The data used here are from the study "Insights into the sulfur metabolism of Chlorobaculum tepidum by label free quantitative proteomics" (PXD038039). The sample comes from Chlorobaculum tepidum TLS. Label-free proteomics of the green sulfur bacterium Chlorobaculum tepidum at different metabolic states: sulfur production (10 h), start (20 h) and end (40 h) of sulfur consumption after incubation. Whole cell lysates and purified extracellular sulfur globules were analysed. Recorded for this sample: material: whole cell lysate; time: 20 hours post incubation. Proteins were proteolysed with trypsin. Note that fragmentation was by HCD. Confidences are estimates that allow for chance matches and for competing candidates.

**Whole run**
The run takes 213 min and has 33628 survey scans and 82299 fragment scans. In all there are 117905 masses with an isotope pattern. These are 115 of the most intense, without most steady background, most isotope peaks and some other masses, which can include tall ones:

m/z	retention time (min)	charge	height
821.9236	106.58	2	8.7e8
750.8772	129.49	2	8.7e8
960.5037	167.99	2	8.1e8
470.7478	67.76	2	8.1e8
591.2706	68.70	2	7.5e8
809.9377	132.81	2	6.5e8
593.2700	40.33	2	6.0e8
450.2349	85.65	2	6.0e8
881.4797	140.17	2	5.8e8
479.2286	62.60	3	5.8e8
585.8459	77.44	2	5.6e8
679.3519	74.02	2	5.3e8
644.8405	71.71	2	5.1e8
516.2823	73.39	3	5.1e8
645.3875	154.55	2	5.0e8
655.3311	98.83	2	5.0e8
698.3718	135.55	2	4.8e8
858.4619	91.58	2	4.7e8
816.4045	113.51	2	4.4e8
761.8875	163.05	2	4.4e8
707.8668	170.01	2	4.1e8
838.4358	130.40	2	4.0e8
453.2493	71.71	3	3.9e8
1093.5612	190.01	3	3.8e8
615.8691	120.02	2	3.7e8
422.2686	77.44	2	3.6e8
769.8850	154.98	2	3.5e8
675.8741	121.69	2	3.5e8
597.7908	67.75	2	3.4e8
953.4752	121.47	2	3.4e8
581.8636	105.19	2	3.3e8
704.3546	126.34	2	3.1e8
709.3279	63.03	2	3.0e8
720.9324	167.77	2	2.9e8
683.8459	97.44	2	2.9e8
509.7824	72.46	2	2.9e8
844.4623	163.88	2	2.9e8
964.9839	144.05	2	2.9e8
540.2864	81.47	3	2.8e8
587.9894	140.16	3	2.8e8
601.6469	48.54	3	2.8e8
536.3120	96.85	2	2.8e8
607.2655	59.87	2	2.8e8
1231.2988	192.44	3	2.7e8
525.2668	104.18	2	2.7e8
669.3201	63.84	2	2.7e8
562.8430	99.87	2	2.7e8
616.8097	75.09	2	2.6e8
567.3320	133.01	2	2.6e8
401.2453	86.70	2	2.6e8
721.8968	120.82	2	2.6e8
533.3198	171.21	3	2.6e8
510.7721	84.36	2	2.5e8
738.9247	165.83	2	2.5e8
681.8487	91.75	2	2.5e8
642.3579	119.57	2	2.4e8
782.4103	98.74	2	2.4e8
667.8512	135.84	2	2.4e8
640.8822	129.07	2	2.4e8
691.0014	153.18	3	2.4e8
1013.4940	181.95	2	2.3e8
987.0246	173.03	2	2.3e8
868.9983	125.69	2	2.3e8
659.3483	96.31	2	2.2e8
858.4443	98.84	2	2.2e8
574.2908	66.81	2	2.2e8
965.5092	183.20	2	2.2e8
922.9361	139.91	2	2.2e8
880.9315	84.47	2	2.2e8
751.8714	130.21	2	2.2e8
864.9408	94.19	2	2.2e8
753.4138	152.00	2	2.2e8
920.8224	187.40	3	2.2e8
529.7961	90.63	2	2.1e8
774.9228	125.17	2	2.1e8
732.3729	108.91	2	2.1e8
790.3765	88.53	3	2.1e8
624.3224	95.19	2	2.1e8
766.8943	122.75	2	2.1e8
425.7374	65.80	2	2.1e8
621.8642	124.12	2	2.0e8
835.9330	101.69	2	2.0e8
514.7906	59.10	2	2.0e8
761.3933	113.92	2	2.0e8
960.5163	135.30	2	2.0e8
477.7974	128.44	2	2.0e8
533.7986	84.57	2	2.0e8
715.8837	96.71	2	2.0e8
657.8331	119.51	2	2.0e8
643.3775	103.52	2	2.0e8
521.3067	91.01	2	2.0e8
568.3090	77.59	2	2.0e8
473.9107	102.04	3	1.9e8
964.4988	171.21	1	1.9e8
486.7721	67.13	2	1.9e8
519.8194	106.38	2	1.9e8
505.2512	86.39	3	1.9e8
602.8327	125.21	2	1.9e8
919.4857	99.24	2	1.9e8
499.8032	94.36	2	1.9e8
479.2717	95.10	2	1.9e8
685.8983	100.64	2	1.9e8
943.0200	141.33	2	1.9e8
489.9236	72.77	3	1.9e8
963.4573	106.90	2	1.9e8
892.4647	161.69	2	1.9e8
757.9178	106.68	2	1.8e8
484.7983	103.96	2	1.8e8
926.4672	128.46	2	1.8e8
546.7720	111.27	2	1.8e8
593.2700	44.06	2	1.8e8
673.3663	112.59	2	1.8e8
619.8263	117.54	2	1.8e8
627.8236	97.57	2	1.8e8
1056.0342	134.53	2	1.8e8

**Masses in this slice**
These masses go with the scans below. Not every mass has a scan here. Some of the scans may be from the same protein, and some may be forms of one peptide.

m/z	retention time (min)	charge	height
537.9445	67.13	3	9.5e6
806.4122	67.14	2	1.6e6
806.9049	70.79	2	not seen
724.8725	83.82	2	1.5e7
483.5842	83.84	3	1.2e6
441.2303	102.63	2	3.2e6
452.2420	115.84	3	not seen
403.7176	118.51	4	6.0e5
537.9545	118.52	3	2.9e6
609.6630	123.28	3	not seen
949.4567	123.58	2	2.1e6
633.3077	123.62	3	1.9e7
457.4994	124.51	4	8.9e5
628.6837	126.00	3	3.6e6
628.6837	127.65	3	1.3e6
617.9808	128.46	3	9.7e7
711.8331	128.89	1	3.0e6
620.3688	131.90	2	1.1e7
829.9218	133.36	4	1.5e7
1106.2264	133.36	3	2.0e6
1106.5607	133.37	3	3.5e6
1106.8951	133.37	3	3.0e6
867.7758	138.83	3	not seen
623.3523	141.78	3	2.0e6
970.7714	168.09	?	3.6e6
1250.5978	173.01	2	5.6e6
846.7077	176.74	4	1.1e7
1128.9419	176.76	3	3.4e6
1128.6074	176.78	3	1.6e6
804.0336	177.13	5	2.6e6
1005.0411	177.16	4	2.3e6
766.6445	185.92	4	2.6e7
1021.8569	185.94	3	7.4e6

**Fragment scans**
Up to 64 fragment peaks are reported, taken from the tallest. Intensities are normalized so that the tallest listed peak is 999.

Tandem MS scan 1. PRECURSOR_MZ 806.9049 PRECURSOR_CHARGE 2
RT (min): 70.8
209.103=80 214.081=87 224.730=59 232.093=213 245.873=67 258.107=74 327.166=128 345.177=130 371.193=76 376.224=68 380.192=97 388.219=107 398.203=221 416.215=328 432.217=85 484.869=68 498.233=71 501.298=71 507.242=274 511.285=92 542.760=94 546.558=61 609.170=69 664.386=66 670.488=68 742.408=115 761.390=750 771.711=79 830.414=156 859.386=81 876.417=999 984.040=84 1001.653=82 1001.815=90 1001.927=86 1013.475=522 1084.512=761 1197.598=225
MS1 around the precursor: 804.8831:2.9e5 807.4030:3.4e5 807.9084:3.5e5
Rank 1: SGSLAIAHN(deam)GNLTNSR
Posterior probability: 90%
Source protein: Amidophosphoribosyltransferase (purF, Q8KFL3)
Peak assignments: [(761.390, "y7"), (876.417, "y8"), (1013.475, "y9"), (507.242, "y9^2+"), (1084.512, "y10"), (542.760, "y10^2+"), (1197.598, "y11"), (232.093, "b3"), (345.177, "b4"), (416.215, "b5"), (859.386, "y8-17"), (498.233, "y9-18^2+"), (214.081, "b3-18"), (327.166, "b4-18"), (398.203, "b5-18"), (511.285, "b6-18"), (388.219, "a5"), (209.103, "int(AH)")]

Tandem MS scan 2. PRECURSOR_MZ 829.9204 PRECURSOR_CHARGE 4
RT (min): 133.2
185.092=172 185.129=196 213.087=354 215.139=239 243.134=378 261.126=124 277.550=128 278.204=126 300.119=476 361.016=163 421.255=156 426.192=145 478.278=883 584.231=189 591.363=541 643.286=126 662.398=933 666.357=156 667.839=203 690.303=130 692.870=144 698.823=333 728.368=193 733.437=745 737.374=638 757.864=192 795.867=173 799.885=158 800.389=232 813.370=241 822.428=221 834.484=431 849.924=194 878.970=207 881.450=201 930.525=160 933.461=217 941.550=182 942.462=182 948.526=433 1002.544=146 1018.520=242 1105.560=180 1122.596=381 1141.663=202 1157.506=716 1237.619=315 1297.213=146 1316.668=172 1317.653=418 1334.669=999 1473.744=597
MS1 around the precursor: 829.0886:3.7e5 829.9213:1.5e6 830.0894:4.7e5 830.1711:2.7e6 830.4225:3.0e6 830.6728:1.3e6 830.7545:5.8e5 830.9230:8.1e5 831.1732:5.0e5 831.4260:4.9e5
Rank 1: ESTIERDPNDKELAVVSVPDSSNTAALGFVR
Posterior probability: 90%
Source protein: Amidophosphoribosyltransferase (purF, Q8KFL3)
Peak assignments: [(421.255, "y3"), (478.278, "y4"), (591.363, "y5"), (662.398, "y6"), (733.437, "y7"), (834.484, "y8"), (948.526, "y9"), (1122.596, "y11"), (1237.619, "y12"), (1334.669, "y13"), (667.839, "y13^2+"), (1157.506, "b10"), (799.885, "b14^2+"), (930.525, "y9-18"), (1105.560, "y11-17"), (1316.668, "y13-18"), (1317.653, "y13-17"), (300.119, "b3-18"), (813.370, "b7-18"), (698.823, "b12-18^2+"), (933.461, "b17-18^2+"), (185.092, "int(DP-28)"), (185.129, "int(LA)"), (213.087, "int(DP)"), (215.139, "int(TI)"), (243.134, "int(IE)"), (800.389, "b14^2+ M+1")]

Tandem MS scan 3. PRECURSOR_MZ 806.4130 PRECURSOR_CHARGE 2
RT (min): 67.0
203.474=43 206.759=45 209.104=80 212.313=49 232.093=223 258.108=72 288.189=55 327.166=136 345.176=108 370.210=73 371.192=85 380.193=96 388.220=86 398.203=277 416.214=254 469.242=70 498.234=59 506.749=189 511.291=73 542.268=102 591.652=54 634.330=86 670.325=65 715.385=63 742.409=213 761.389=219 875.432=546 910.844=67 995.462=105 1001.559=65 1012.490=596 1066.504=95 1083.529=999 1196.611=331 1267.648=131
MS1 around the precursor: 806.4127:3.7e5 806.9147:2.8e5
Relative to scan 1, this peptide measures about 0.98 Da lighter. The peaks in common include scan 1's b3, b4, b5 and y7. Moved by the same mass, divided by the ion's charge: scan 1's y8 to 875.432, y9 to 1012.490, y9^2+ to 506.749, y10 to 1083.529, y10^2+ to 542.268.
Rank 1: SGSLAIAHNGNLTNSR
Posterior probability: 90%
Source protein: Amidophosphoribosyltransferase (purF, Q8KFL3)
Peak assignments: [(761.389, "y7"), (875.432, "y8"), (1012.490, "y9"), (506.749, "y9^2+"), (1083.529, "y10"), (542.268, "y10^2+"), (1196.611, "y11"), (1267.648, "y12"), (634.330, "y12^2+"), (232.093, "b3"), (345.176, "b4"), (416.214, "b5"), (995.462, "y9-17"), (498.234, "y9-17^2+"), (1066.504, "y10-17"), (327.166, "b4-18"), (398.203, "b5-18"), (511.291, "b6-18"), (388.220, "a5"), (209.104, "int(AH)")]

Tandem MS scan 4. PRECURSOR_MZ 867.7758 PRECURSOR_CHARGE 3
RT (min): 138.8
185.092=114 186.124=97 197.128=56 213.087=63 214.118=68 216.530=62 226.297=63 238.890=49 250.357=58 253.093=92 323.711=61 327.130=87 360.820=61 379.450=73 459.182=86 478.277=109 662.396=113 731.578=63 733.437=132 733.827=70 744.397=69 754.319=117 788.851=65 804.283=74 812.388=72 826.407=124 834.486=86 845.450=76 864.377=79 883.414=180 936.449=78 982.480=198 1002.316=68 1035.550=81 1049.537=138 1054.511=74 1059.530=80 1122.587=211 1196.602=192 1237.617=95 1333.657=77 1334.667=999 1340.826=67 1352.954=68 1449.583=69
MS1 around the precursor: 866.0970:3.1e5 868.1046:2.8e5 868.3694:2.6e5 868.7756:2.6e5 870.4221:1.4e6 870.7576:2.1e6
Relative to scan 2, this peptide measures about 715.35 Da lighter. Shared peaks include scan 2's y4, y6, y7, y8, y11, y12 and y13.
Rank 1: DPNDKELAVVSVPDSSNTAALGFVR
Posterior probability: 99%
Source protein: Amidophosphoribosyltransferase (purF, Q8KFL3)
Peak assignments: [(478.277, "y4"), (662.396, "y6"), (733.437, "y7"), (834.486, "y8"), (1035.550, "y10"), (1122.587, "y11"), (1237.617, "y12"), (1334.667, "y13"), (213.087, "b2"), (327.130, "b3"), (883.414, "b8"), (982.480, "b9"), (185.092, "a2"), (197.128, "int(VP)")]
Probably co-isolated: FGM(ox)SAPSSQVMEHFGFTAENIAAR (3+, m/z 867.73): y7 744.397, y8 845.450, y10 1049.537, y11 1196.602, y12 1333.657

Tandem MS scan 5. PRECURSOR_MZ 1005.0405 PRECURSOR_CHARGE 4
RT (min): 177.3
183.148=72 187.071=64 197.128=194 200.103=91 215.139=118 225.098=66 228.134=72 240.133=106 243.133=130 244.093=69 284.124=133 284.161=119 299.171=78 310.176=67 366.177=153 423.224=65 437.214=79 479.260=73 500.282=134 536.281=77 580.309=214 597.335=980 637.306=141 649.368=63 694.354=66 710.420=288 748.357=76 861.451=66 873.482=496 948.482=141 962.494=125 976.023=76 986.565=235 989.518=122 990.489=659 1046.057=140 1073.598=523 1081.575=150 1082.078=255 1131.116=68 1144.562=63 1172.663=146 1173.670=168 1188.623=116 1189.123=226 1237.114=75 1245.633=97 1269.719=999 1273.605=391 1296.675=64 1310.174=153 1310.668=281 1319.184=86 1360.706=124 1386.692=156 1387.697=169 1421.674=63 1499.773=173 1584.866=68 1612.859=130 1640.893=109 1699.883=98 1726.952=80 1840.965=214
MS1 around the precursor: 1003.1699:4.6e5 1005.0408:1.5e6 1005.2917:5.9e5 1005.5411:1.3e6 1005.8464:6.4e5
Rank 1: AEYIRDIEPGEILLIDHLAVDNEKPVSLYLPPVER selected as M+1
Posterior probability: 99%
Source protein: Amidophosphoribosyltransferase (purF, Q8KFL3)
Peak assignments: [(500.282, "y4"), (597.335, "y5"), (299.171, "y5^2+"), (710.420, "y6"), (873.482, "y7"), (986.565, "y8"), (1073.598, "y9"), (1172.663, "y10"), (1269.719, "y11"), (1640.893, "y14"), (748.357, "b6"), (861.451, "b7"), (990.489, "b8"), (1144.562, "b10"), (1273.605, "b11"), (637.306, "b11^2+"), (1386.692, "b12"), (1499.773, "b13"), (1612.859, "b14"), (1840.965, "b16"), (989.518, "b17^2+"), (1046.057, "b18^2+"), (1081.575, "b19^2+"), (1131.116, "b20^2+"), (1188.623, "b21^2+"), (1310.174, "b23^2+"), (580.309, "y5-17"), (962.494, "a8"), (1584.866, "a14"), (187.071, "int(GE)"), (197.128, "int(PV)"), (215.139, "int(IE-28)"), (243.133, "int(IE)"), (244.093, "int(NE)"), (284.124, "int(EPG)"), (284.161, "int(PVS)"), (366.177, "int(IDH)"), (423.224, "int(PPVE)"), (437.214, "int(DHLA)"), (479.260, "int(LIDH)"), (1082.078, "b19^2+ M+1"), (1173.670, "y10 M+1"), (1189.123, "b21^2+ M+1"), (1310.668, "b23^2+ M+1"), (1387.697, "b12 M+1")]

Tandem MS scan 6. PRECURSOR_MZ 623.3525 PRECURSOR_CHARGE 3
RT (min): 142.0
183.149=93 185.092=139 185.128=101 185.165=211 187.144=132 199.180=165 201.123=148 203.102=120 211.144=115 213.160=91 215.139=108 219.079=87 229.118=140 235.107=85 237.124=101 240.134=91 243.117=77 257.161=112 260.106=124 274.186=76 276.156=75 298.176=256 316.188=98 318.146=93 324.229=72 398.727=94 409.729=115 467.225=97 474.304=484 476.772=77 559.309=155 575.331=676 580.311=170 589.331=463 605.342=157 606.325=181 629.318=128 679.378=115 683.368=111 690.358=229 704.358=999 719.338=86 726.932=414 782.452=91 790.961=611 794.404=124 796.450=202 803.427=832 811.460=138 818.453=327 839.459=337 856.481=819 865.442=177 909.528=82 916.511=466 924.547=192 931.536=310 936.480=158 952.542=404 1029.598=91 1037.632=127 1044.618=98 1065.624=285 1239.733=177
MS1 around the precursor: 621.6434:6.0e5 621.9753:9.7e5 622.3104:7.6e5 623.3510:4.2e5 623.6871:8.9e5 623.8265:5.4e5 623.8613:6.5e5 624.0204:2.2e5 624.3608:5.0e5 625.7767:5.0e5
Rank 1: GVMQGRPIILVDDSIVR
Posterior probability: 99%
Source protein: Amidophosphoribosyltransferase (purF, Q8KFL3)
Peak assignments: [(274.186, "y2"), (474.304, "y4"), (589.331, "y5"), (704.358, "y6"), (803.427, "y7"), (916.511, "y8"), (1029.598, "y9"), (1239.733, "y11"), (726.932, "y13^2+"), (790.961, "y14^2+"), (856.481, "y15^2+"), (629.318, "b6"), (839.459, "b8"), (952.542, "b9"), (476.772, "b9^2+"), (1065.624, "b10"), (257.161, "y2-17"), (782.452, "y14-17^2+"), (811.460, "a8"), (924.547, "a9"), (1037.632, "a10"), (183.149, "int(PI-28)"), (185.165, "int(LV-28)"), (201.123, "int(SI)"), (211.144, "int(PI)"), (213.160, "int(LV)"), (260.106, "int(MQ)"), (324.229, "int(PII)")]

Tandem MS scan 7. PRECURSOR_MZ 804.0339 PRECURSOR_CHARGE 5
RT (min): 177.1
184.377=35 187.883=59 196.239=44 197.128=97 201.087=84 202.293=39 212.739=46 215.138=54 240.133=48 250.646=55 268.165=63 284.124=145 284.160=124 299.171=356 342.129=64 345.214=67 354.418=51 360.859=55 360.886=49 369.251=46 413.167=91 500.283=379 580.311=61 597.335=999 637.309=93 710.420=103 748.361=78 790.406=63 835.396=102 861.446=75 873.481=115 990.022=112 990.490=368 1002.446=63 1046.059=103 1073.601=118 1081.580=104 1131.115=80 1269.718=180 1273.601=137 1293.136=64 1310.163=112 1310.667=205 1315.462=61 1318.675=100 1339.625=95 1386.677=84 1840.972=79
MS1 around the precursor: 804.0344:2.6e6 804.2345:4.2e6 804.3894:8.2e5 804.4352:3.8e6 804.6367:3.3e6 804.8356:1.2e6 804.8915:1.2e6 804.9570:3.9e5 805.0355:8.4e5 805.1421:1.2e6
Rank 1: AEYIRDIEPGEILLIDHLAVDNEKPVSLYLPPVER
Posterior probability: 99%
Source protein: Amidophosphoribosyltransferase (purF, Q8KFL3)
Peak assignments: [(500.283, "y4"), (250.646, "y4^2+"), (597.335, "y5"), (299.171, "y5^2+"), (710.420, "y6"), (873.481, "y7"), (1073.601, "y9"), (1269.718, "y11"), (201.087, "b2"), (748.361, "b6"), (861.446, "b7"), (990.490, "b8"), (1273.601, "b11"), (637.309, "b11^2+"), (1386.677, "b12"), (1840.972, "b16"), (1046.059, "b18^2+"), (1081.580, "b19^2+"), (1131.115, "b20^2+"), (1310.163, "b23^2+"), (580.311, "y5-17"), (197.128, "int(PV)"), (284.124, "int(EPG)"), (284.160, "int(PVS)"), (413.167, "int(EPGE)"), (1310.667, "b23^2+ M+1")]

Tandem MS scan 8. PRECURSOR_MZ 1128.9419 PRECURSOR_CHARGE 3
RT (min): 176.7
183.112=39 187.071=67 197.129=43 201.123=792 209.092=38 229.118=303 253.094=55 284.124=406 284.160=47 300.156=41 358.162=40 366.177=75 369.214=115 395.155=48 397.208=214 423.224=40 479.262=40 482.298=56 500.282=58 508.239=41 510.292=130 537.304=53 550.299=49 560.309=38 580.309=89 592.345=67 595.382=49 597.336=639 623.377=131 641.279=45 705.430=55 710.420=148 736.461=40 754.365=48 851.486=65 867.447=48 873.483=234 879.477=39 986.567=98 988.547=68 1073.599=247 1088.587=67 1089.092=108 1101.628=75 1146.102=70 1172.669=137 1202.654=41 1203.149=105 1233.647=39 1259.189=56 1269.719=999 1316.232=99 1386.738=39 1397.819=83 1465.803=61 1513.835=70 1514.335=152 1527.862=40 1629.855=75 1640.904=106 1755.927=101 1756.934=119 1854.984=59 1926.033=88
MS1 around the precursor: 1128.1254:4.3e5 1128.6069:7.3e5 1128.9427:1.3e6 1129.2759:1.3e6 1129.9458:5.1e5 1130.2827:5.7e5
Rank 1: DIEPGEILLIDHLAVDNEKPVSLYLPPVER selected as M+1
Posterior probability: 99%
Source protein: Amidophosphoribosyltransferase (purF, Q8KFL3)
Peak assignments: [(500.282, "y4"), (597.336, "y5"), (710.420, "y6"), (873.483, "y7"), (986.567, "y8"), (1073.599, "y9"), (537.304, "y9^2+"), (1172.669, "y10"), (1269.719, "y11"), (1397.819, "y12"), (1640.904, "y14"), (1755.927, "y15"), (1854.984, "y16"), (1926.033, "y17"), (1088.587, "y19^2+"), (1146.102, "y20^2+"), (1202.654, "y21^2+"), (1259.189, "y22^2+"), (1513.835, "y27^2+"), (229.118, "b2"), (358.162, "b3"), (641.279, "b6"), (754.365, "b7"), (867.447, "b8"), (580.309, "y5-17"), (201.123, "a2"), (187.071, "int(GE)"), (197.129, "int(PV)"), (253.094, "int(DH)"), (284.124, "int(EPG)"), (284.160, "int(PVS)"), (300.156, "int(GEI)"), (366.177, "int(IDH)"), (397.208, "int(IEPG)"), (423.224, "int(PPVE)"), (479.262, "int(LIDH)"), (510.292, "int(PGEIL)"), (560.309, "int(PVSLY)"), (623.377, "int(PGEILL)"), (1089.092, "y19^2+ M+1"), (1203.149, "y21^2+ M+1"), (1514.335, "y27^2+ M+1"), (1756.934, "y15 M+1")]

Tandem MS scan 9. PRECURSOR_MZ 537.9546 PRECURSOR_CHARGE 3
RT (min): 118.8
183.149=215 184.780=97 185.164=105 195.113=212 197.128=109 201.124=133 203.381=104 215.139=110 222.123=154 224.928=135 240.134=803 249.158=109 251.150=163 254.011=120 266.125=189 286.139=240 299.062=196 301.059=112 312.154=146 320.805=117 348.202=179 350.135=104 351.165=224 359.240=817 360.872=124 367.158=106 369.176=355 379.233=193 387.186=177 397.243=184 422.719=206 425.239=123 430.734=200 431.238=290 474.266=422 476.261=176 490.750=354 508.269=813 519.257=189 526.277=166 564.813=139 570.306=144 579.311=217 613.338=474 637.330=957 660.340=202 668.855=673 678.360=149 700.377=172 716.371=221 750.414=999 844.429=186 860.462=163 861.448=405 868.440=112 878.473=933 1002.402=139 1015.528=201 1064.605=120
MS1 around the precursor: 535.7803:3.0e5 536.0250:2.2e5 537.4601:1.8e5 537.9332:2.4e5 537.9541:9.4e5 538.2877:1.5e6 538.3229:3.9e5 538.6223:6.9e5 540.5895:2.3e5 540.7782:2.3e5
Rank 1: EKEPLHQIYDALR
Posterior probability: 99%
Source protein: Amidophosphoribosyltransferase (purF, Q8KFL3)
Peak assignments: [(359.240, "y3"), (474.266, "y4"), (637.330, "y5"), (750.414, "y6"), (878.473, "y7"), (1015.528, "y8"), (508.269, "y8^2+"), (564.813, "y9^2+"), (613.338, "y10^2+"), (387.186, "b3"), (860.462, "y7-18"), (861.448, "y7-17"), (430.734, "y7-18^2+"), (668.855, "y11-18^2+"), (240.134, "b2-18"), (369.176, "b3-18"), (579.311, "b5-18"), (716.371, "b6-18"), (844.429, "b7-18"), (422.719, "b7-18^2+"), (251.150, "int(LH)"), (266.125, "int(HQ)"), (348.202, "int(PLH)"), (350.135, "int(YDA)"), (476.261, "int(PLHQ)")]

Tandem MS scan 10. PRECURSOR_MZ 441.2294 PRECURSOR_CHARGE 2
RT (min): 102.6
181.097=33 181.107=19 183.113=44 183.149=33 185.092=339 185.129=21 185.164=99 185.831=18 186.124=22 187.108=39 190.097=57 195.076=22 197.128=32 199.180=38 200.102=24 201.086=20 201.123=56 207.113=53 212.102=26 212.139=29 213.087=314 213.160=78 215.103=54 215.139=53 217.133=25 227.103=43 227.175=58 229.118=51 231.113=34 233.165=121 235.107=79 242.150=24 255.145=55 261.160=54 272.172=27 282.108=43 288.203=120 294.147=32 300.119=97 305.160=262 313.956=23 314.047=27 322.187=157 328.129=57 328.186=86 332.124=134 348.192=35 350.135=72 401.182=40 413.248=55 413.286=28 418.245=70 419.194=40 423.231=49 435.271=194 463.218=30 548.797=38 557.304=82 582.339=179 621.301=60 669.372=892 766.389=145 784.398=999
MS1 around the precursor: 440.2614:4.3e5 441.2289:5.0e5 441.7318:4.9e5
Rank 1: PDSFIFR
Posterior probability: 99%
Source protein: Amidophosphoribosyltransferase (purF, Q8KFL3)
Peak assignments: [(322.187, "y2"), (435.271, "y3"), (582.339, "y4"), (669.372, "y5"), (784.398, "y6"), (213.087, "b2"), (300.119, "b3"), (305.160, "y2-17"), (418.245, "y3-17"), (766.389, "y6-18"), (195.076, "b2-18"), (282.108, "b3-18"), (185.092, "a2"), (207.113, "int(SF-28)"), (233.165, "int(FI-28)"), (235.107, "int(SF)"), (261.160, "int(FI)"), (332.124, "int(DSF-18)"), (348.192, "int(SFI)"), (350.135, "int(DSF)"), (463.218, "int(DSFI)")]

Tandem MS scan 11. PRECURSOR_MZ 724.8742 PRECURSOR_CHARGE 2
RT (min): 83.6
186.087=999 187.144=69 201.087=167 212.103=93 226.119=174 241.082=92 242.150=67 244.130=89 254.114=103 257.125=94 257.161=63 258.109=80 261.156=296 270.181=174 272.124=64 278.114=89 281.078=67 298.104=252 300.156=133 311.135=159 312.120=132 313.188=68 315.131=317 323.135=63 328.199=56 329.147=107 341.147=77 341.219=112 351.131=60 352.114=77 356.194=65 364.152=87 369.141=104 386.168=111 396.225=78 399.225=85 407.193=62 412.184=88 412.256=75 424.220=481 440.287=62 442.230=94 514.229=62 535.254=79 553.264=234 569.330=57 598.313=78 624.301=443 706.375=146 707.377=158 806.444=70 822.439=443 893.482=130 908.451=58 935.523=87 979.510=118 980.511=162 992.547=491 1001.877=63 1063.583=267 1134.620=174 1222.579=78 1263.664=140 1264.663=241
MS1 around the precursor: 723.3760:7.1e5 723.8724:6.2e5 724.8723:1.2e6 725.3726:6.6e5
Rank 1: GQEAAGIVVAEYNK
Posterior probability: 99%
Source protein: Amidophosphoribosyltransferase (purF, Q8KFL3)
Peak assignments: [(261.156, "y2"), (424.220, "y3"), (553.264, "y4"), (624.301, "y5"), (822.439, "y7"), (935.523, "y8"), (992.547, "y9"), (1063.583, "y10"), (1134.620, "y11"), (1263.664, "y12"), (186.087, "b2"), (315.131, "b3"), (386.168, "b4"), (514.229, "b6"), (244.130, "y2-17"), (407.193, "y3-17"), (535.254, "y4-18"), (298.104, "b3-17"), (369.141, "b4-17"), (201.087, "int(EA)"), (242.150, "int(AGI)"), (254.114, "int(EAA-18)"), (258.109, "int(QE)"), (270.181, "int(GIV)"), (272.124, "int(EAA)"), (278.114, "int(YN)"), (300.156, "int(VAE)"), (311.135, "int(QEA-18)"), (313.188, "int(AAGI)"), (329.147, "int(QEA)"), (341.219, "int(AGIV)"), (364.152, "int(AEY)"), (399.225, "int(VVAE)")]

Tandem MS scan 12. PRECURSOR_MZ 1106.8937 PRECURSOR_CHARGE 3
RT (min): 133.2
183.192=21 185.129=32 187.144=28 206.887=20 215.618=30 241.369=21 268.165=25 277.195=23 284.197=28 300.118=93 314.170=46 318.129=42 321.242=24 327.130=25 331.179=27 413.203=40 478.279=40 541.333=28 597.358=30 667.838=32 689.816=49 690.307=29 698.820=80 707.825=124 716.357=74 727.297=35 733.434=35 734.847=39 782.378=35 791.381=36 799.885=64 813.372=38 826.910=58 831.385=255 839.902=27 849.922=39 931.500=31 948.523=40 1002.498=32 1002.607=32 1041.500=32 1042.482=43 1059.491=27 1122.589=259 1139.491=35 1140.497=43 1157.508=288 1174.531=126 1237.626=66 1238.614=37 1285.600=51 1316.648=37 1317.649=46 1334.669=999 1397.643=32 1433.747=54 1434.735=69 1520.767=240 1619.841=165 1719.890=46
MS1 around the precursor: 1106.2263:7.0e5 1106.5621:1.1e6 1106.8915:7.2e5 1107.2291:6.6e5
Rank 1: ESTIERDPNDKELAVVSVPDSSNTAALGFVR selected as M+2
Posterior probability: 99%
Source protein: Amidophosphoribosyltransferase (purF, Q8KFL3)
Peak assignments: [(478.279, "y4"), (733.434, "y7"), (948.523, "y9"), (1122.589, "y11"), (1237.626, "y12"), (1334.669, "y13"), (667.838, "y13^2+"), (1433.747, "y14"), (1520.767, "y15"), (1619.841, "y16"), (318.129, "b3"), (716.357, "b6"), (831.385, "b7"), (1042.482, "b9"), (1157.508, "b10"), (1285.600, "b11"), (707.825, "b12^2+"), (799.885, "b14^2+"), (931.500, "y9-17"), (1316.648, "y13-18"), (1317.649, "y13-17"), (1434.735, "y27-18^2+"), (300.118, "b3-18"), (413.203, "b4-18"), (813.372, "b7-18"), (1139.491, "b10-18"), (698.820, "b12-18^2+"), (185.129, "int(LA)"), (284.197, "int(LAV)"), (314.170, "int(ELA)"), (327.130, "int(DPN)"), (1140.497, "b10-18 M+1")]

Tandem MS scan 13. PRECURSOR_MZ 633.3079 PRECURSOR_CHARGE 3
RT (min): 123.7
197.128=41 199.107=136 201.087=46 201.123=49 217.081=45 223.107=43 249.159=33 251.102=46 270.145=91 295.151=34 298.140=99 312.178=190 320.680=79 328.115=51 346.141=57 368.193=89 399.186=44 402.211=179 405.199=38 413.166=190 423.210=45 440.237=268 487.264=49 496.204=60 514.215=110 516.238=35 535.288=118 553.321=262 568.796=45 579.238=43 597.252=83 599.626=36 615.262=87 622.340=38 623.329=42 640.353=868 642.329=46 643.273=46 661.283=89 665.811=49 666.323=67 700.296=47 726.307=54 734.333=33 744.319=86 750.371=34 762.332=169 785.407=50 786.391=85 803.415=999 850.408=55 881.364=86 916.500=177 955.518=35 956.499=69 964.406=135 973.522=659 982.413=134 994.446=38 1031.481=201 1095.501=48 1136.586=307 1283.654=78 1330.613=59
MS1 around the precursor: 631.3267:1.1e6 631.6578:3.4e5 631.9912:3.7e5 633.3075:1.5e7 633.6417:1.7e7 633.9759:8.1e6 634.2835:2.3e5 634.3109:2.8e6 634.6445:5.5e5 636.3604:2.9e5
Rank 1: TPAEDTFYGLYSLQHR
Posterior probability: 98%
Source protein: Amidophosphoribosyltransferase (purF, Q8KFL3)
Peak assignments: [(312.178, "y2"), (440.237, "y3"), (553.321, "y4"), (640.353, "y5"), (320.680, "y5^2+"), (803.415, "y6"), (402.211, "y6^2+"), (916.500, "y7"), (973.522, "y8"), (487.264, "y8^2+"), (1136.586, "y9"), (568.796, "y9^2+"), (1283.654, "y10"), (642.329, "y10^2+"), (750.371, "y12^2+"), (850.408, "y14^2+"), (599.626, "y15^3+"), (199.107, "b2"), (270.145, "b3"), (399.186, "b4"), (514.215, "b5"), (615.262, "b6"), (762.332, "b7"), (982.413, "b9"), (1095.501, "b10"), (295.151, "y2-17"), (423.210, "y3-17"), (622.340, "y5-18"), (623.329, "y5-17"), (785.407, "y6-18"), (786.391, "y6-17"), (955.518, "y8-18"), (956.499, "y8-17"), (496.204, "b5-18"), (597.252, "b6-18"), (744.319, "b7-18"), (964.406, "b9-18"), (734.333, "a7"), (201.087, "int(AE)"), (201.123, "int(SL)"), (217.081, "int(DT)"), (223.107, "int(YS-28)"), (251.102, "int(YS)"), (298.140, "int(PAE)"), (413.166, "int(PAED)"), (661.283, "int(PAEDTF)")]

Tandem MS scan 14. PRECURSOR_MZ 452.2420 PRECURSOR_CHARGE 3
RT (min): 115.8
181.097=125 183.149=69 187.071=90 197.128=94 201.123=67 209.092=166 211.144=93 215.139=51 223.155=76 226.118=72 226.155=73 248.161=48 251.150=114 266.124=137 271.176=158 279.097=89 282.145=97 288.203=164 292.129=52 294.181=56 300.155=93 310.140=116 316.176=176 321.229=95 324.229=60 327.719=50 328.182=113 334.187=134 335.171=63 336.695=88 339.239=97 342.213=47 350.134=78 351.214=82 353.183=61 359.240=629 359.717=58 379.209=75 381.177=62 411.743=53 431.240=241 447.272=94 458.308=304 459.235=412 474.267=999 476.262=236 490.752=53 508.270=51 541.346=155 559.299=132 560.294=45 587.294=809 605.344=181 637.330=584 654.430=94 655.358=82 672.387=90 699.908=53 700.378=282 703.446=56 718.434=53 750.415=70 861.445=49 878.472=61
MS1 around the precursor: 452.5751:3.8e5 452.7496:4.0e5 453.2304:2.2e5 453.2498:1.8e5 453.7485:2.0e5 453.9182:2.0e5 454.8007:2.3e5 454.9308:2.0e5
Compared with scan 9, the neutral mass is about 257.14 Da lighter. The peaks in common include scan 9's y3, y4, y5, y6, y7 and y8^2+.
Rank 1: EPLHQIYDALR
Posterior probability: 99%
Source protein: Amidophosphoribosyltransferase (purF, Q8KFL3)
Peak assignments: [(288.203, "y2"), (359.240, "y3"), (474.267, "y4"), (637.330, "y5"), (750.415, "y6"), (878.472, "y7"), (508.270, "y8^2+"), (271.176, "y2-17"), (342.213, "y3-17"), (861.445, "y7-17"), (209.092, "b2-18"), (459.235, "b4-18"), (587.294, "b5-18"), (700.378, "b6-18"), (183.149, "int(PL-28)"), (187.071, "int(DA)"), (211.144, "int(PL)"), (223.155, "int(LH-28)"), (251.150, "int(LH)"), (266.124, "int(HQ)"), (279.097, "int(YD)"), (300.155, "int(DAL)"), (350.134, "int(YDA)"), (379.209, "int(LHQ)"), (476.262, "int(PLHQ)")]

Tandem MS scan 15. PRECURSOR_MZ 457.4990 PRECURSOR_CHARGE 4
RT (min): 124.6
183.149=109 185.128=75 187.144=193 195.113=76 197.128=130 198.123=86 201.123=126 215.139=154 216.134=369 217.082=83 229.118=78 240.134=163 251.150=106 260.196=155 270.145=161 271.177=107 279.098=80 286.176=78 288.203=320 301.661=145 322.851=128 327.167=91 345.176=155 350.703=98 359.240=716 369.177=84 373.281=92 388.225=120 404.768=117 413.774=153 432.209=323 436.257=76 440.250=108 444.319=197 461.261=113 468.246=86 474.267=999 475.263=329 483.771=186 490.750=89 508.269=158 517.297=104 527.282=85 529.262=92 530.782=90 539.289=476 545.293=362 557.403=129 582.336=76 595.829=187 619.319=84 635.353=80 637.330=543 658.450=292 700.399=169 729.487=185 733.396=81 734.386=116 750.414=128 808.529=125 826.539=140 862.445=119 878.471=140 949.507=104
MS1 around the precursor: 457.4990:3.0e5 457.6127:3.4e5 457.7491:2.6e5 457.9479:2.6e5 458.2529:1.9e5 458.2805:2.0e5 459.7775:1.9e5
Against scan 9, this peptide measures about 215.12 Da heavier. Recurring here: scan 9's y3, y4, y5, y6, y7 and y8^2+.
Rank 1: SKEKEPLHQIYDALR
Posterior probability: 99%
Source protein: Amidophosphoribosyltransferase (purF, Q8KFL3)
Peak assignments: [(288.203, "y2"), (359.240, "y3"), (474.267, "y4"), (637.330, "y5"), (750.414, "y6"), (878.471, "y7"), (508.269, "y8^2+"), (216.134, "b2"), (345.176, "b3"), (301.661, "b5^2+"), (949.507, "b8"), (475.263, "b8^2+"), (539.289, "b9^2+"), (595.829, "b10^2+"), (271.177, "y2-17"), (619.319, "y5-18"), (198.123, "b2-18"), (327.167, "b3-18"), (185.128, "int(AL)"), (251.150, "int(LH)"), (279.098, "int(YD)")]
Probably co-isolated: SKTDIPATIALLK (3+, m/z 457.61): y2 260.196, y3 373.281, b4 432.209, y4 444.319, b5 545.293, y5 557.403, y6 658.450, y7 729.487, y8 826.539

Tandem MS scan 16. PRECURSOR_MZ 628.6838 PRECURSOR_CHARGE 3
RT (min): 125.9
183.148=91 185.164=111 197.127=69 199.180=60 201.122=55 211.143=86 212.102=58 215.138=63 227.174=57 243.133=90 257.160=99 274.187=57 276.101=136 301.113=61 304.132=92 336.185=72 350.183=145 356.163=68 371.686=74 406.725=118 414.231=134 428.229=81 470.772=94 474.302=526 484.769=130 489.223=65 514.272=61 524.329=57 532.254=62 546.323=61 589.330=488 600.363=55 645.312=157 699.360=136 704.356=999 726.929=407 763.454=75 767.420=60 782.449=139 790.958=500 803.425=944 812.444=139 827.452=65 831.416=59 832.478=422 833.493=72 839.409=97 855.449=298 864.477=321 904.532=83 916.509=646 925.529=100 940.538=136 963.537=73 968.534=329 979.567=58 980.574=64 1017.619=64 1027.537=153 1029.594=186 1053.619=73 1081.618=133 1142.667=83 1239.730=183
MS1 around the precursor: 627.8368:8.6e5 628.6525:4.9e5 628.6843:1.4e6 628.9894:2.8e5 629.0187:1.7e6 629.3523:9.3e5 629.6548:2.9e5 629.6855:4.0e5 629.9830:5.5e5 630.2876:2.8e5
Relative to scan 6, the neutral mass is about 15.99 Da heavier. Shared peaks include that scan's y5, y6, y7, y8, y9, y11, y13^2+ and y14^2+. Shifted by that mass, divided by the ion's charge: scan 6's b6 to 645.312, b8 to 855.449, b9 to 968.534, b9^2+ to 484.769, b10 to 1081.618.
Rank 1: GVM(ox)QGRPIILVDDSIVR
Posterior probability: 99%
Source protein: Amidophosphoribosyltransferase (purF, Q8KFL3)
Peak assignments: [(274.187, "y2"), (474.302, "y4"), (589.330, "y5"), (704.356, "y6"), (803.425, "y7"), (916.509, "y8"), (1029.594, "y9"), (1142.667, "y10"), (1239.730, "y11"), (726.929, "y13^2+"), (790.958, "y14^2+"), (864.477, "y15^2+"), (304.132, "b3"), (645.312, "b6"), (371.686, "b7^2+"), (855.449, "b8"), (428.229, "b8^2+"), (968.534, "b9"), (484.769, "b9^2+"), (1081.618, "b10"), (257.160, "y2-17"), (782.449, "y14-17^2+"), (832.478, "y15-64^2+"), (904.532, "b9-64"), (1017.619, "b10-64"), (827.452, "a8"), (940.538, "a9"), (1053.619, "a10"), (183.148, "int(PI-28)"), (199.180, "int(II-28)"), (201.122, "int(SI)"), (211.143, "int(PI)"), (227.174, "int(II)"), (276.101, "int(M(ox)Q)"), (489.223, "int(M(ox)QGR)")]

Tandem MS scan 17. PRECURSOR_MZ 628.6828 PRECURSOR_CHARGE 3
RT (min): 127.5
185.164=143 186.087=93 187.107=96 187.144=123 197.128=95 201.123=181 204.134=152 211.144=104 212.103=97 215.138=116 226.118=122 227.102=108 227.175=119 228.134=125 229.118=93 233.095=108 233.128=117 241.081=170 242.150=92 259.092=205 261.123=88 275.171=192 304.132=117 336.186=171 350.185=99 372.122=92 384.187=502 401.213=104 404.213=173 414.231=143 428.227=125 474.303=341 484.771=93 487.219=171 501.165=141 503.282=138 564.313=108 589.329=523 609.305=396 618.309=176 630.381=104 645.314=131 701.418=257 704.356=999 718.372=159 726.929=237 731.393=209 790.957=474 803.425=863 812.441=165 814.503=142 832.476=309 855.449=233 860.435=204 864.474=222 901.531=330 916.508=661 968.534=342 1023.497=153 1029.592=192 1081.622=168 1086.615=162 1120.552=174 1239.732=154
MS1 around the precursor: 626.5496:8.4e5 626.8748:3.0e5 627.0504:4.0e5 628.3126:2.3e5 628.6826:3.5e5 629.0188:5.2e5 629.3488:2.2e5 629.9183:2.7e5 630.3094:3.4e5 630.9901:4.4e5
The same precursor as scan 16, but 2 min later. The peaks in common include that scan's y6, y7, y8, y9, y11, y13^2+, y14^2+ and y15^2+.
Rank 1: GVM(ox)QGRPIILVDDSIVR
Posterior probability: 99%
Source protein: Amidophosphoribosyltransferase (purF, Q8KFL3)
Peak assignments: [(474.303, "y4"), (589.329, "y5"), (704.356, "y6"), (803.425, "y7"), (916.508, "y8"), (1029.592, "y9"), (1239.732, "y11"), (726.929, "y13^2+"), (790.957, "y14^2+"), (864.474, "y15^2+"), (304.132, "b3"), (645.314, "b6"), (855.449, "b8"), (428.227, "b8^2+"), (968.534, "b9"), (484.771, "b9^2+"), (1081.622, "b10"), (832.476, "y15-64^2+"), (186.087, "int(QG)"), (201.123, "int(SI)"), (211.144, "int(PI)"), (227.175, "int(II)")]

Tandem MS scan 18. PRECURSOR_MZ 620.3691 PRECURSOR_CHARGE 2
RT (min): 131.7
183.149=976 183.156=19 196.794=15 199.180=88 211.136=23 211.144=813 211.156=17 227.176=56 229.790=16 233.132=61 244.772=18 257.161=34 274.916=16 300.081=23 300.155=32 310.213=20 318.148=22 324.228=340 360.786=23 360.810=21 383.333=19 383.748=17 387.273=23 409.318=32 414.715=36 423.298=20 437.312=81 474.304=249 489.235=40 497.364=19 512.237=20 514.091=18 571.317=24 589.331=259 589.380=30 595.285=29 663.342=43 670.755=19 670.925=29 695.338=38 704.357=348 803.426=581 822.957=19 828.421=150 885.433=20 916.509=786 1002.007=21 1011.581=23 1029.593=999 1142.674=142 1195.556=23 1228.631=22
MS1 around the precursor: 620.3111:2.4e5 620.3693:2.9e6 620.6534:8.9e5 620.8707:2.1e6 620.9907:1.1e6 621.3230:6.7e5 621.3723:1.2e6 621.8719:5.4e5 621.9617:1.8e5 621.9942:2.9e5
Against scan 6, this peptide measures about 628.31 Da lighter. Shared peaks include scan 6's y4, y5, y6, y7, y8 and y9. Moved by the same mass: scan 6's b8 to 211.144 (b2 here), b9 to 324.228 (b3 here), b10 to 437.312 (b4 here).
Rank 1: PIILVDDSIVR
Posterior probability: 99%
Source protein: Amidophosphoribosyltransferase (purF, Q8KFL3)
Peak assignments: [(387.273, "y3"), (474.304, "y4"), (589.331, "y5"), (704.357, "y6"), (803.426, "y7"), (916.509, "y8"), (1029.593, "y9"), (1142.674, "y10"), (211.144, "b2"), (324.228, "b3"), (437.312, "b4"), (257.161, "y2-17"), (571.317, "y5-18"), (1011.581, "y9-18"), (183.149, "a2"), (409.318, "a4"), (199.180, "int(II-28)"), (227.176, "int(II)")]

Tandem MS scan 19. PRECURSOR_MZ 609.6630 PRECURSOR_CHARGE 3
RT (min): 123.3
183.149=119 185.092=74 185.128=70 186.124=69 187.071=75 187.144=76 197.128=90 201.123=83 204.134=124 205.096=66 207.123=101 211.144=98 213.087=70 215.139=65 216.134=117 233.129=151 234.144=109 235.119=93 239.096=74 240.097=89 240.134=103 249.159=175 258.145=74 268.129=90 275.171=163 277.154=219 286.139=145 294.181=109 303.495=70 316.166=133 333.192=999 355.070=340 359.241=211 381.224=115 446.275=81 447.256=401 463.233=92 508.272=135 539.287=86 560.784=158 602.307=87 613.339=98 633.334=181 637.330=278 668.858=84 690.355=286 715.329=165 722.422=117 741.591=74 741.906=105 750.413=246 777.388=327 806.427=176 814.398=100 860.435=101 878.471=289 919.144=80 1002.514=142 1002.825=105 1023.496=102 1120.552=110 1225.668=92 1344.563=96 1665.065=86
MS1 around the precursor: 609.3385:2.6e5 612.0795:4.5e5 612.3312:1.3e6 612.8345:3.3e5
Same neutral mass as scan 15, in a different charge state. The peaks in common include that scan's b2, b9^2+, y3, y5, y6, y7 and y8^2+.
Rank 1: SKEKEPLHQIYDALR
Posterior probability: 99%
Source protein: Amidophosphoribosyltransferase (purF, Q8KFL3)
Peak assignments: [(359.241, "y3"), (637.330, "y5"), (750.413, "y6"), (878.471, "y7"), (508.272, "y8^2+"), (1225.668, "y10"), (613.339, "y10^2+"), (741.906, "y12^2+"), (806.427, "y13^2+"), (216.134, "b2"), (539.287, "b9^2+")]

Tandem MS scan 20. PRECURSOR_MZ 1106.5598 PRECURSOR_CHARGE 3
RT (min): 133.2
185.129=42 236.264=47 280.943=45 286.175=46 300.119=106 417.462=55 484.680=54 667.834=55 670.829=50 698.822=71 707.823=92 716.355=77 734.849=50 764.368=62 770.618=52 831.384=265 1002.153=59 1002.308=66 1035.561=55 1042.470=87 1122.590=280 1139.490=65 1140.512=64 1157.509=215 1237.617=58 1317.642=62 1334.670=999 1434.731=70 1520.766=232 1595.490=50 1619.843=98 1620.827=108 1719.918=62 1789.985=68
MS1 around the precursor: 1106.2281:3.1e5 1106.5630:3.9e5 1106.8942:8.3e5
Rank 1: ESTIERDPNDKELAVVSVPDSSNTAALGFVR selected as M+1
Posterior probability: 90%
Source protein: Amidophosphoribosyltransferase (purF, Q8KFL3)
Peak assignments: [(1035.561, "y10"), (1122.590, "y11"), (1237.617, "y12"), (1334.670, "y13"), (667.834, "y13^2+"), (1520.766, "y15"), (1619.843, "y16"), (716.355, "b6"), (831.384, "b7"), (1042.470, "b9"), (1157.509, "b10"), (707.823, "b12^2+"), (764.368, "b13^2+"), (1317.642, "y13-17"), (1434.731, "y27-18^2+"), (300.119, "b3-18"), (1139.490, "b10-18"), (698.822, "b12-18^2+"), (185.129, "int(LA)"), (286.175, "int(VVS)")]

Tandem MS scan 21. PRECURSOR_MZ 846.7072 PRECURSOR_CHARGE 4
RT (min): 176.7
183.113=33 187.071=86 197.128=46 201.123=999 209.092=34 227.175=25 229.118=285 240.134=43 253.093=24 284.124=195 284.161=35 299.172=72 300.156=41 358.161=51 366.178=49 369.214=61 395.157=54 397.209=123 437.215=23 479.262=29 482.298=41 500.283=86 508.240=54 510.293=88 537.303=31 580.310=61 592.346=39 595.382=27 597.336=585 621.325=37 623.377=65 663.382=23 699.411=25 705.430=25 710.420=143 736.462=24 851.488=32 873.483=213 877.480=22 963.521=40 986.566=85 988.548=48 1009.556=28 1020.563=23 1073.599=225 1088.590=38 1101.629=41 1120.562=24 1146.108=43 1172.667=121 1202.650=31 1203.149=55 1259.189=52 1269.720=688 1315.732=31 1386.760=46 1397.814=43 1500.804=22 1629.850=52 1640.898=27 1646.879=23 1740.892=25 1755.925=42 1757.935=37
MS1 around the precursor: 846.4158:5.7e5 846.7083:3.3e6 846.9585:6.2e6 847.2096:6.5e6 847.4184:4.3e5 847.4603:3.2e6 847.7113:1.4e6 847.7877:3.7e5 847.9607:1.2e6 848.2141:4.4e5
Relative to scan 7, this peptide measures about 632.33 Da lighter. The peaks in common include that scan's y4, y5, y5^2+, y6, y7, y9 and y11. Shifted by that mass: scan 7's b7 to 229.118 (b2 here), b8 to 358.161 (b3 here).
Rank 1: DIEPGEILLIDHLAVDNEKPVSLYLPPVER
Posterior probability: 99%
Source protein: Amidophosphoribosyltransferase (purF, Q8KFL3)
Peak assignments: [(500.283, "y4"), (597.336, "y5"), (299.172, "y5^2+"), (710.420, "y6"), (873.483, "y7"), (986.566, "y8"), (1073.599, "y9"), (537.303, "y9^2+"), (1172.667, "y10"), (1269.720, "y11"), (1397.814, "y12"), (699.411, "y12^2+"), (1640.898, "y14"), (1755.925, "y15"), (963.521, "y17^2+"), (1088.590, "y19^2+"), (1146.108, "y20^2+"), (1202.650, "y21^2+"), (1259.189, "y22^2+"), (1315.732, "y23^2+"), (1009.556, "y27^3+"), (229.118, "b2"), (358.161, "b3"), (580.310, "y5-17"), (201.123, "a2"), (187.071, "int(GE)"), (197.128, "int(PV)"), (227.175, "int(IL)"), (253.093, "int(DH)"), (284.124, "int(EPG)"), (284.161, "int(PVS)"), (300.156, "int(GEI)"), (366.178, "int(IDH)"), (397.209, "int(IEPG)"), (437.215, "int(DHLA)"), (479.262, "int(LIDH)"), (510.293, "int(PGEIL)"), (623.377, "int(PGEILL)"), (1203.149, "y21^2+ M+1")]

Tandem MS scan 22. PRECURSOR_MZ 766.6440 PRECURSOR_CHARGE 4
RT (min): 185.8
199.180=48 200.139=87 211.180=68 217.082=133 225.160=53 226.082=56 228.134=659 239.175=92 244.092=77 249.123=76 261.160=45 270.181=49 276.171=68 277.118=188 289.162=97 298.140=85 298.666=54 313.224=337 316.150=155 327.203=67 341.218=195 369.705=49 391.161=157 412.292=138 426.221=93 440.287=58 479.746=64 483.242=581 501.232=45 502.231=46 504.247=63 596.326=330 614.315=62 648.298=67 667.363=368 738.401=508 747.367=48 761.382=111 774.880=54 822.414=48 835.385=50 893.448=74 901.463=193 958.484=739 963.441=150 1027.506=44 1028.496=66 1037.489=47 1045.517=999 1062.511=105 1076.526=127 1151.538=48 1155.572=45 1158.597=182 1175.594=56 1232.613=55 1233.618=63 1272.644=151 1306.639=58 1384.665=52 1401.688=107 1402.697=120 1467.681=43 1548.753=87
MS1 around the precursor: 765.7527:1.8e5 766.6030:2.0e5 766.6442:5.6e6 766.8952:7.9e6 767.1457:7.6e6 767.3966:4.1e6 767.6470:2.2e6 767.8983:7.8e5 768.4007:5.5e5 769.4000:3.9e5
Rank 1: GLGLVSEVFKDEQIFENLSGYAAIGHNR
Posterior probability: 99%
Source protein: Amidophosphoribosyltransferase (purF, Q8KFL3)
Peak assignments: [(289.162, "y2"), (426.221, "y3"), (483.242, "y4"), (596.326, "y5"), (298.666, "y5^2+"), (667.363, "y6"), (738.401, "y7"), (369.705, "y7^2+"), (901.463, "y8"), (958.484, "y9"), (479.746, "y9^2+"), (1045.517, "y10"), (1158.597, "y11"), (1272.644, "y12"), (1401.688, "y13"), (1548.753, "y14"), (774.880, "y14^2+"), (228.134, "b3"), (341.218, "b4"), (440.287, "b5"), (1027.506, "y10-18"), (1028.496, "y10-17"), (1384.665, "y13-17"), (822.414, "y15-18^2+"), (200.139, "a3"), (313.224, "a4"), (412.292, "a5"), (217.082, "int(SE)"), (226.082, "int(EN-18)"), (244.092, "int(EN)"), (249.123, "int(FE-28)"), (261.160, "int(IF)"), (270.181, "int(GLV)"), (276.171, "int(FK)"), (277.118, "int(FE)"), (298.140, "int(VSE-18)"), (316.150, "int(VSE)"), (391.161, "int(FEN)"), (501.232, "int(KDEQ)"), (504.247, "int(IFEN)"), (1402.697, "y13 M+1")]

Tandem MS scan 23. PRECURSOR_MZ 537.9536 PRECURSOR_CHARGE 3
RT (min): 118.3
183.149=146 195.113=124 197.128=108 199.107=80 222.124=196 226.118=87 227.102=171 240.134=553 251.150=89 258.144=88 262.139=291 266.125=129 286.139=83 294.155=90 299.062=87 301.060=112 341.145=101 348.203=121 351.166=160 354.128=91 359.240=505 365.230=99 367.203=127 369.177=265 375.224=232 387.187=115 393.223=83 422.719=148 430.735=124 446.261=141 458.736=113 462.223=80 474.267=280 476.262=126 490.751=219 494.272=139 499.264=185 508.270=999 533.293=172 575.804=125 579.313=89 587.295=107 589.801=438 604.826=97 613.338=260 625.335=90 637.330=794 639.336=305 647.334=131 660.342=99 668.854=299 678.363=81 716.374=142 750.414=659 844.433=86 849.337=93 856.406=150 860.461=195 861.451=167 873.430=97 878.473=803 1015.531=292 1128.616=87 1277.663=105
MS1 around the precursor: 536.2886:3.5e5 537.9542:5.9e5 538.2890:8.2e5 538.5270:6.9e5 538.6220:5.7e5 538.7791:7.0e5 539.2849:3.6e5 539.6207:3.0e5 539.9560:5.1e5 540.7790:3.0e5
Same precursor as scan 9. The peaks in common include scan 9's y3, y4, y5, y6, y7, y8, y8^2+ and y10^2+.
Rank 1: EKEPLHQIYDALR
Posterior probability: 99%
Source protein: Amidophosphoribosyltransferase (purF, Q8KFL3)
Peak assignments: [(359.240, "y3"), (474.267, "y4"), (637.330, "y5"), (750.414, "y6"), (878.473, "y7"), (1015.531, "y8"), (508.270, "y8^2+"), (1128.616, "y9"), (613.338, "y10^2+"), (258.144, "b2"), (387.187, "b3"), (860.461, "y7-18"), (861.451, "y7-17"), (430.735, "y7-18^2+"), (499.264, "y8-18^2+"), (604.826, "y10-17^2+"), (668.854, "y11-18^2+"), (240.134, "b2-18"), (369.177, "b3-18"), (579.313, "b5-18"), (716.374, "b6-18"), (844.433, "b7-18"), (422.719, "b7-18^2+"), (199.107, "int(EP-28)"), (227.102, "int(EP)"), (251.150, "int(LH)"), (266.125, "int(HQ)"), (348.203, "int(PLH)"), (476.262, "int(PLHQ)")]
Probably co-isolated: VGVHIADVSHYVPENSALDK (4+, m/z 538.28): y2 262.139, y3 375.224, b4 393.223, y4 446.261, y5 533.293, y6 647.334, y8 873.430, b12 1277.663

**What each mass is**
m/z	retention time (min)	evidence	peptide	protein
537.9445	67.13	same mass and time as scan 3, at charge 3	SGSLAIAHNGNLTNSR	purF
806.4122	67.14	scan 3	SGSLAIAHNGNLTNSR	purF
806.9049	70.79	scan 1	SGSLAIAHN(deam)GNLTNSR	purF
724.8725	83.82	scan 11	GQEAAGIVVAEYNK	purF
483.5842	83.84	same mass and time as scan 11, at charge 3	GQEAAGIVVAEYNK	purF
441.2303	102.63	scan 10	PDSFIFR	purF
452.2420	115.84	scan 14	EPLHQIYDALR	purF
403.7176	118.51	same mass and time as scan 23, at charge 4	EKEPLHQIYDALR	purF
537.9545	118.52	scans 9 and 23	EKEPLHQIYDALR	purF
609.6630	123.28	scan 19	SKEKEPLHQIYDALR	purF
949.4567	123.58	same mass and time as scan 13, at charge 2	TPAEDTFYGLYSLQHR	purF
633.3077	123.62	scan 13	TPAEDTFYGLYSLQHR	purF
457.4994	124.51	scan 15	SKEKEPLHQIYDALR	purF
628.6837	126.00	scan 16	GVM(ox)QGRPIILVDDSIVR	purF
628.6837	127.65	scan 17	GVM(ox)QGRPIILVDDSIVR	purF
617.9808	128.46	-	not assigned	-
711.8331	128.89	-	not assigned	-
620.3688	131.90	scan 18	PIILVDDSIVR	purF
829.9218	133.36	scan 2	ESTIERDPNDKELAVVSVPDSSNTAALGFVR	purF
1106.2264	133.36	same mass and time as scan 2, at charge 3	ESTIERDPNDKELAVVSVPDSSNTAALGFVR	purF
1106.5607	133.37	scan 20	ESTIERDPNDKELAVVSVPDSSNTAALGFVR selected as M+1	purF
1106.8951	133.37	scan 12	ESTIERDPNDKELAVVSVPDSSNTAALGFVR selected as M+2	purF
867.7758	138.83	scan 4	DPNDKELAVVSVPDSSNTAALGFVR	purF
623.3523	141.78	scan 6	GVMQGRPIILVDDSIVR	purF
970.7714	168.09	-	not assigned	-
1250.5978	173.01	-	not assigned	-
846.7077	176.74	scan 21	DIEPGEILLIDHLAVDNEKPVSLYLPPVER	purF
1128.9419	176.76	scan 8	DIEPGEILLIDHLAVDNEKPVSLYLPPVER selected as M+1	purF
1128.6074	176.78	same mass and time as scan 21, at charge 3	DIEPGEILLIDHLAVDNEKPVSLYLPPVER	purF
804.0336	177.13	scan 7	AEYIRDIEPGEILLIDHLAVDNEKPVSLYLPPVER	purF
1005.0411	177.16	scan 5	AEYIRDIEPGEILLIDHLAVDNEKPVSLYLPPVER selected as M+1	purF
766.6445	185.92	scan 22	GLGLVSEVFKDEQIFENLSGYAAIGHNR	purF
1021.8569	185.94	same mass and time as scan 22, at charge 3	GLGLVSEVFKDEQIFENLSGYAAIGHNR	purF

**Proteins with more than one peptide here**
- Scans 1, 2, 3, 4, 5, 6, 7, 8, 9, 10, 11, 12, 13, 14, 15, 16, 17, 18, 19, 20, 21, 22 and 23: 14 peptides of Amidophosphoribosyltransferase (purF, Q8KFL3). These scans cover residues 12-41, 53-80, 102-117, 146-160, 217-251, 265-271, 288-318 and 364-380 of its 497 residues.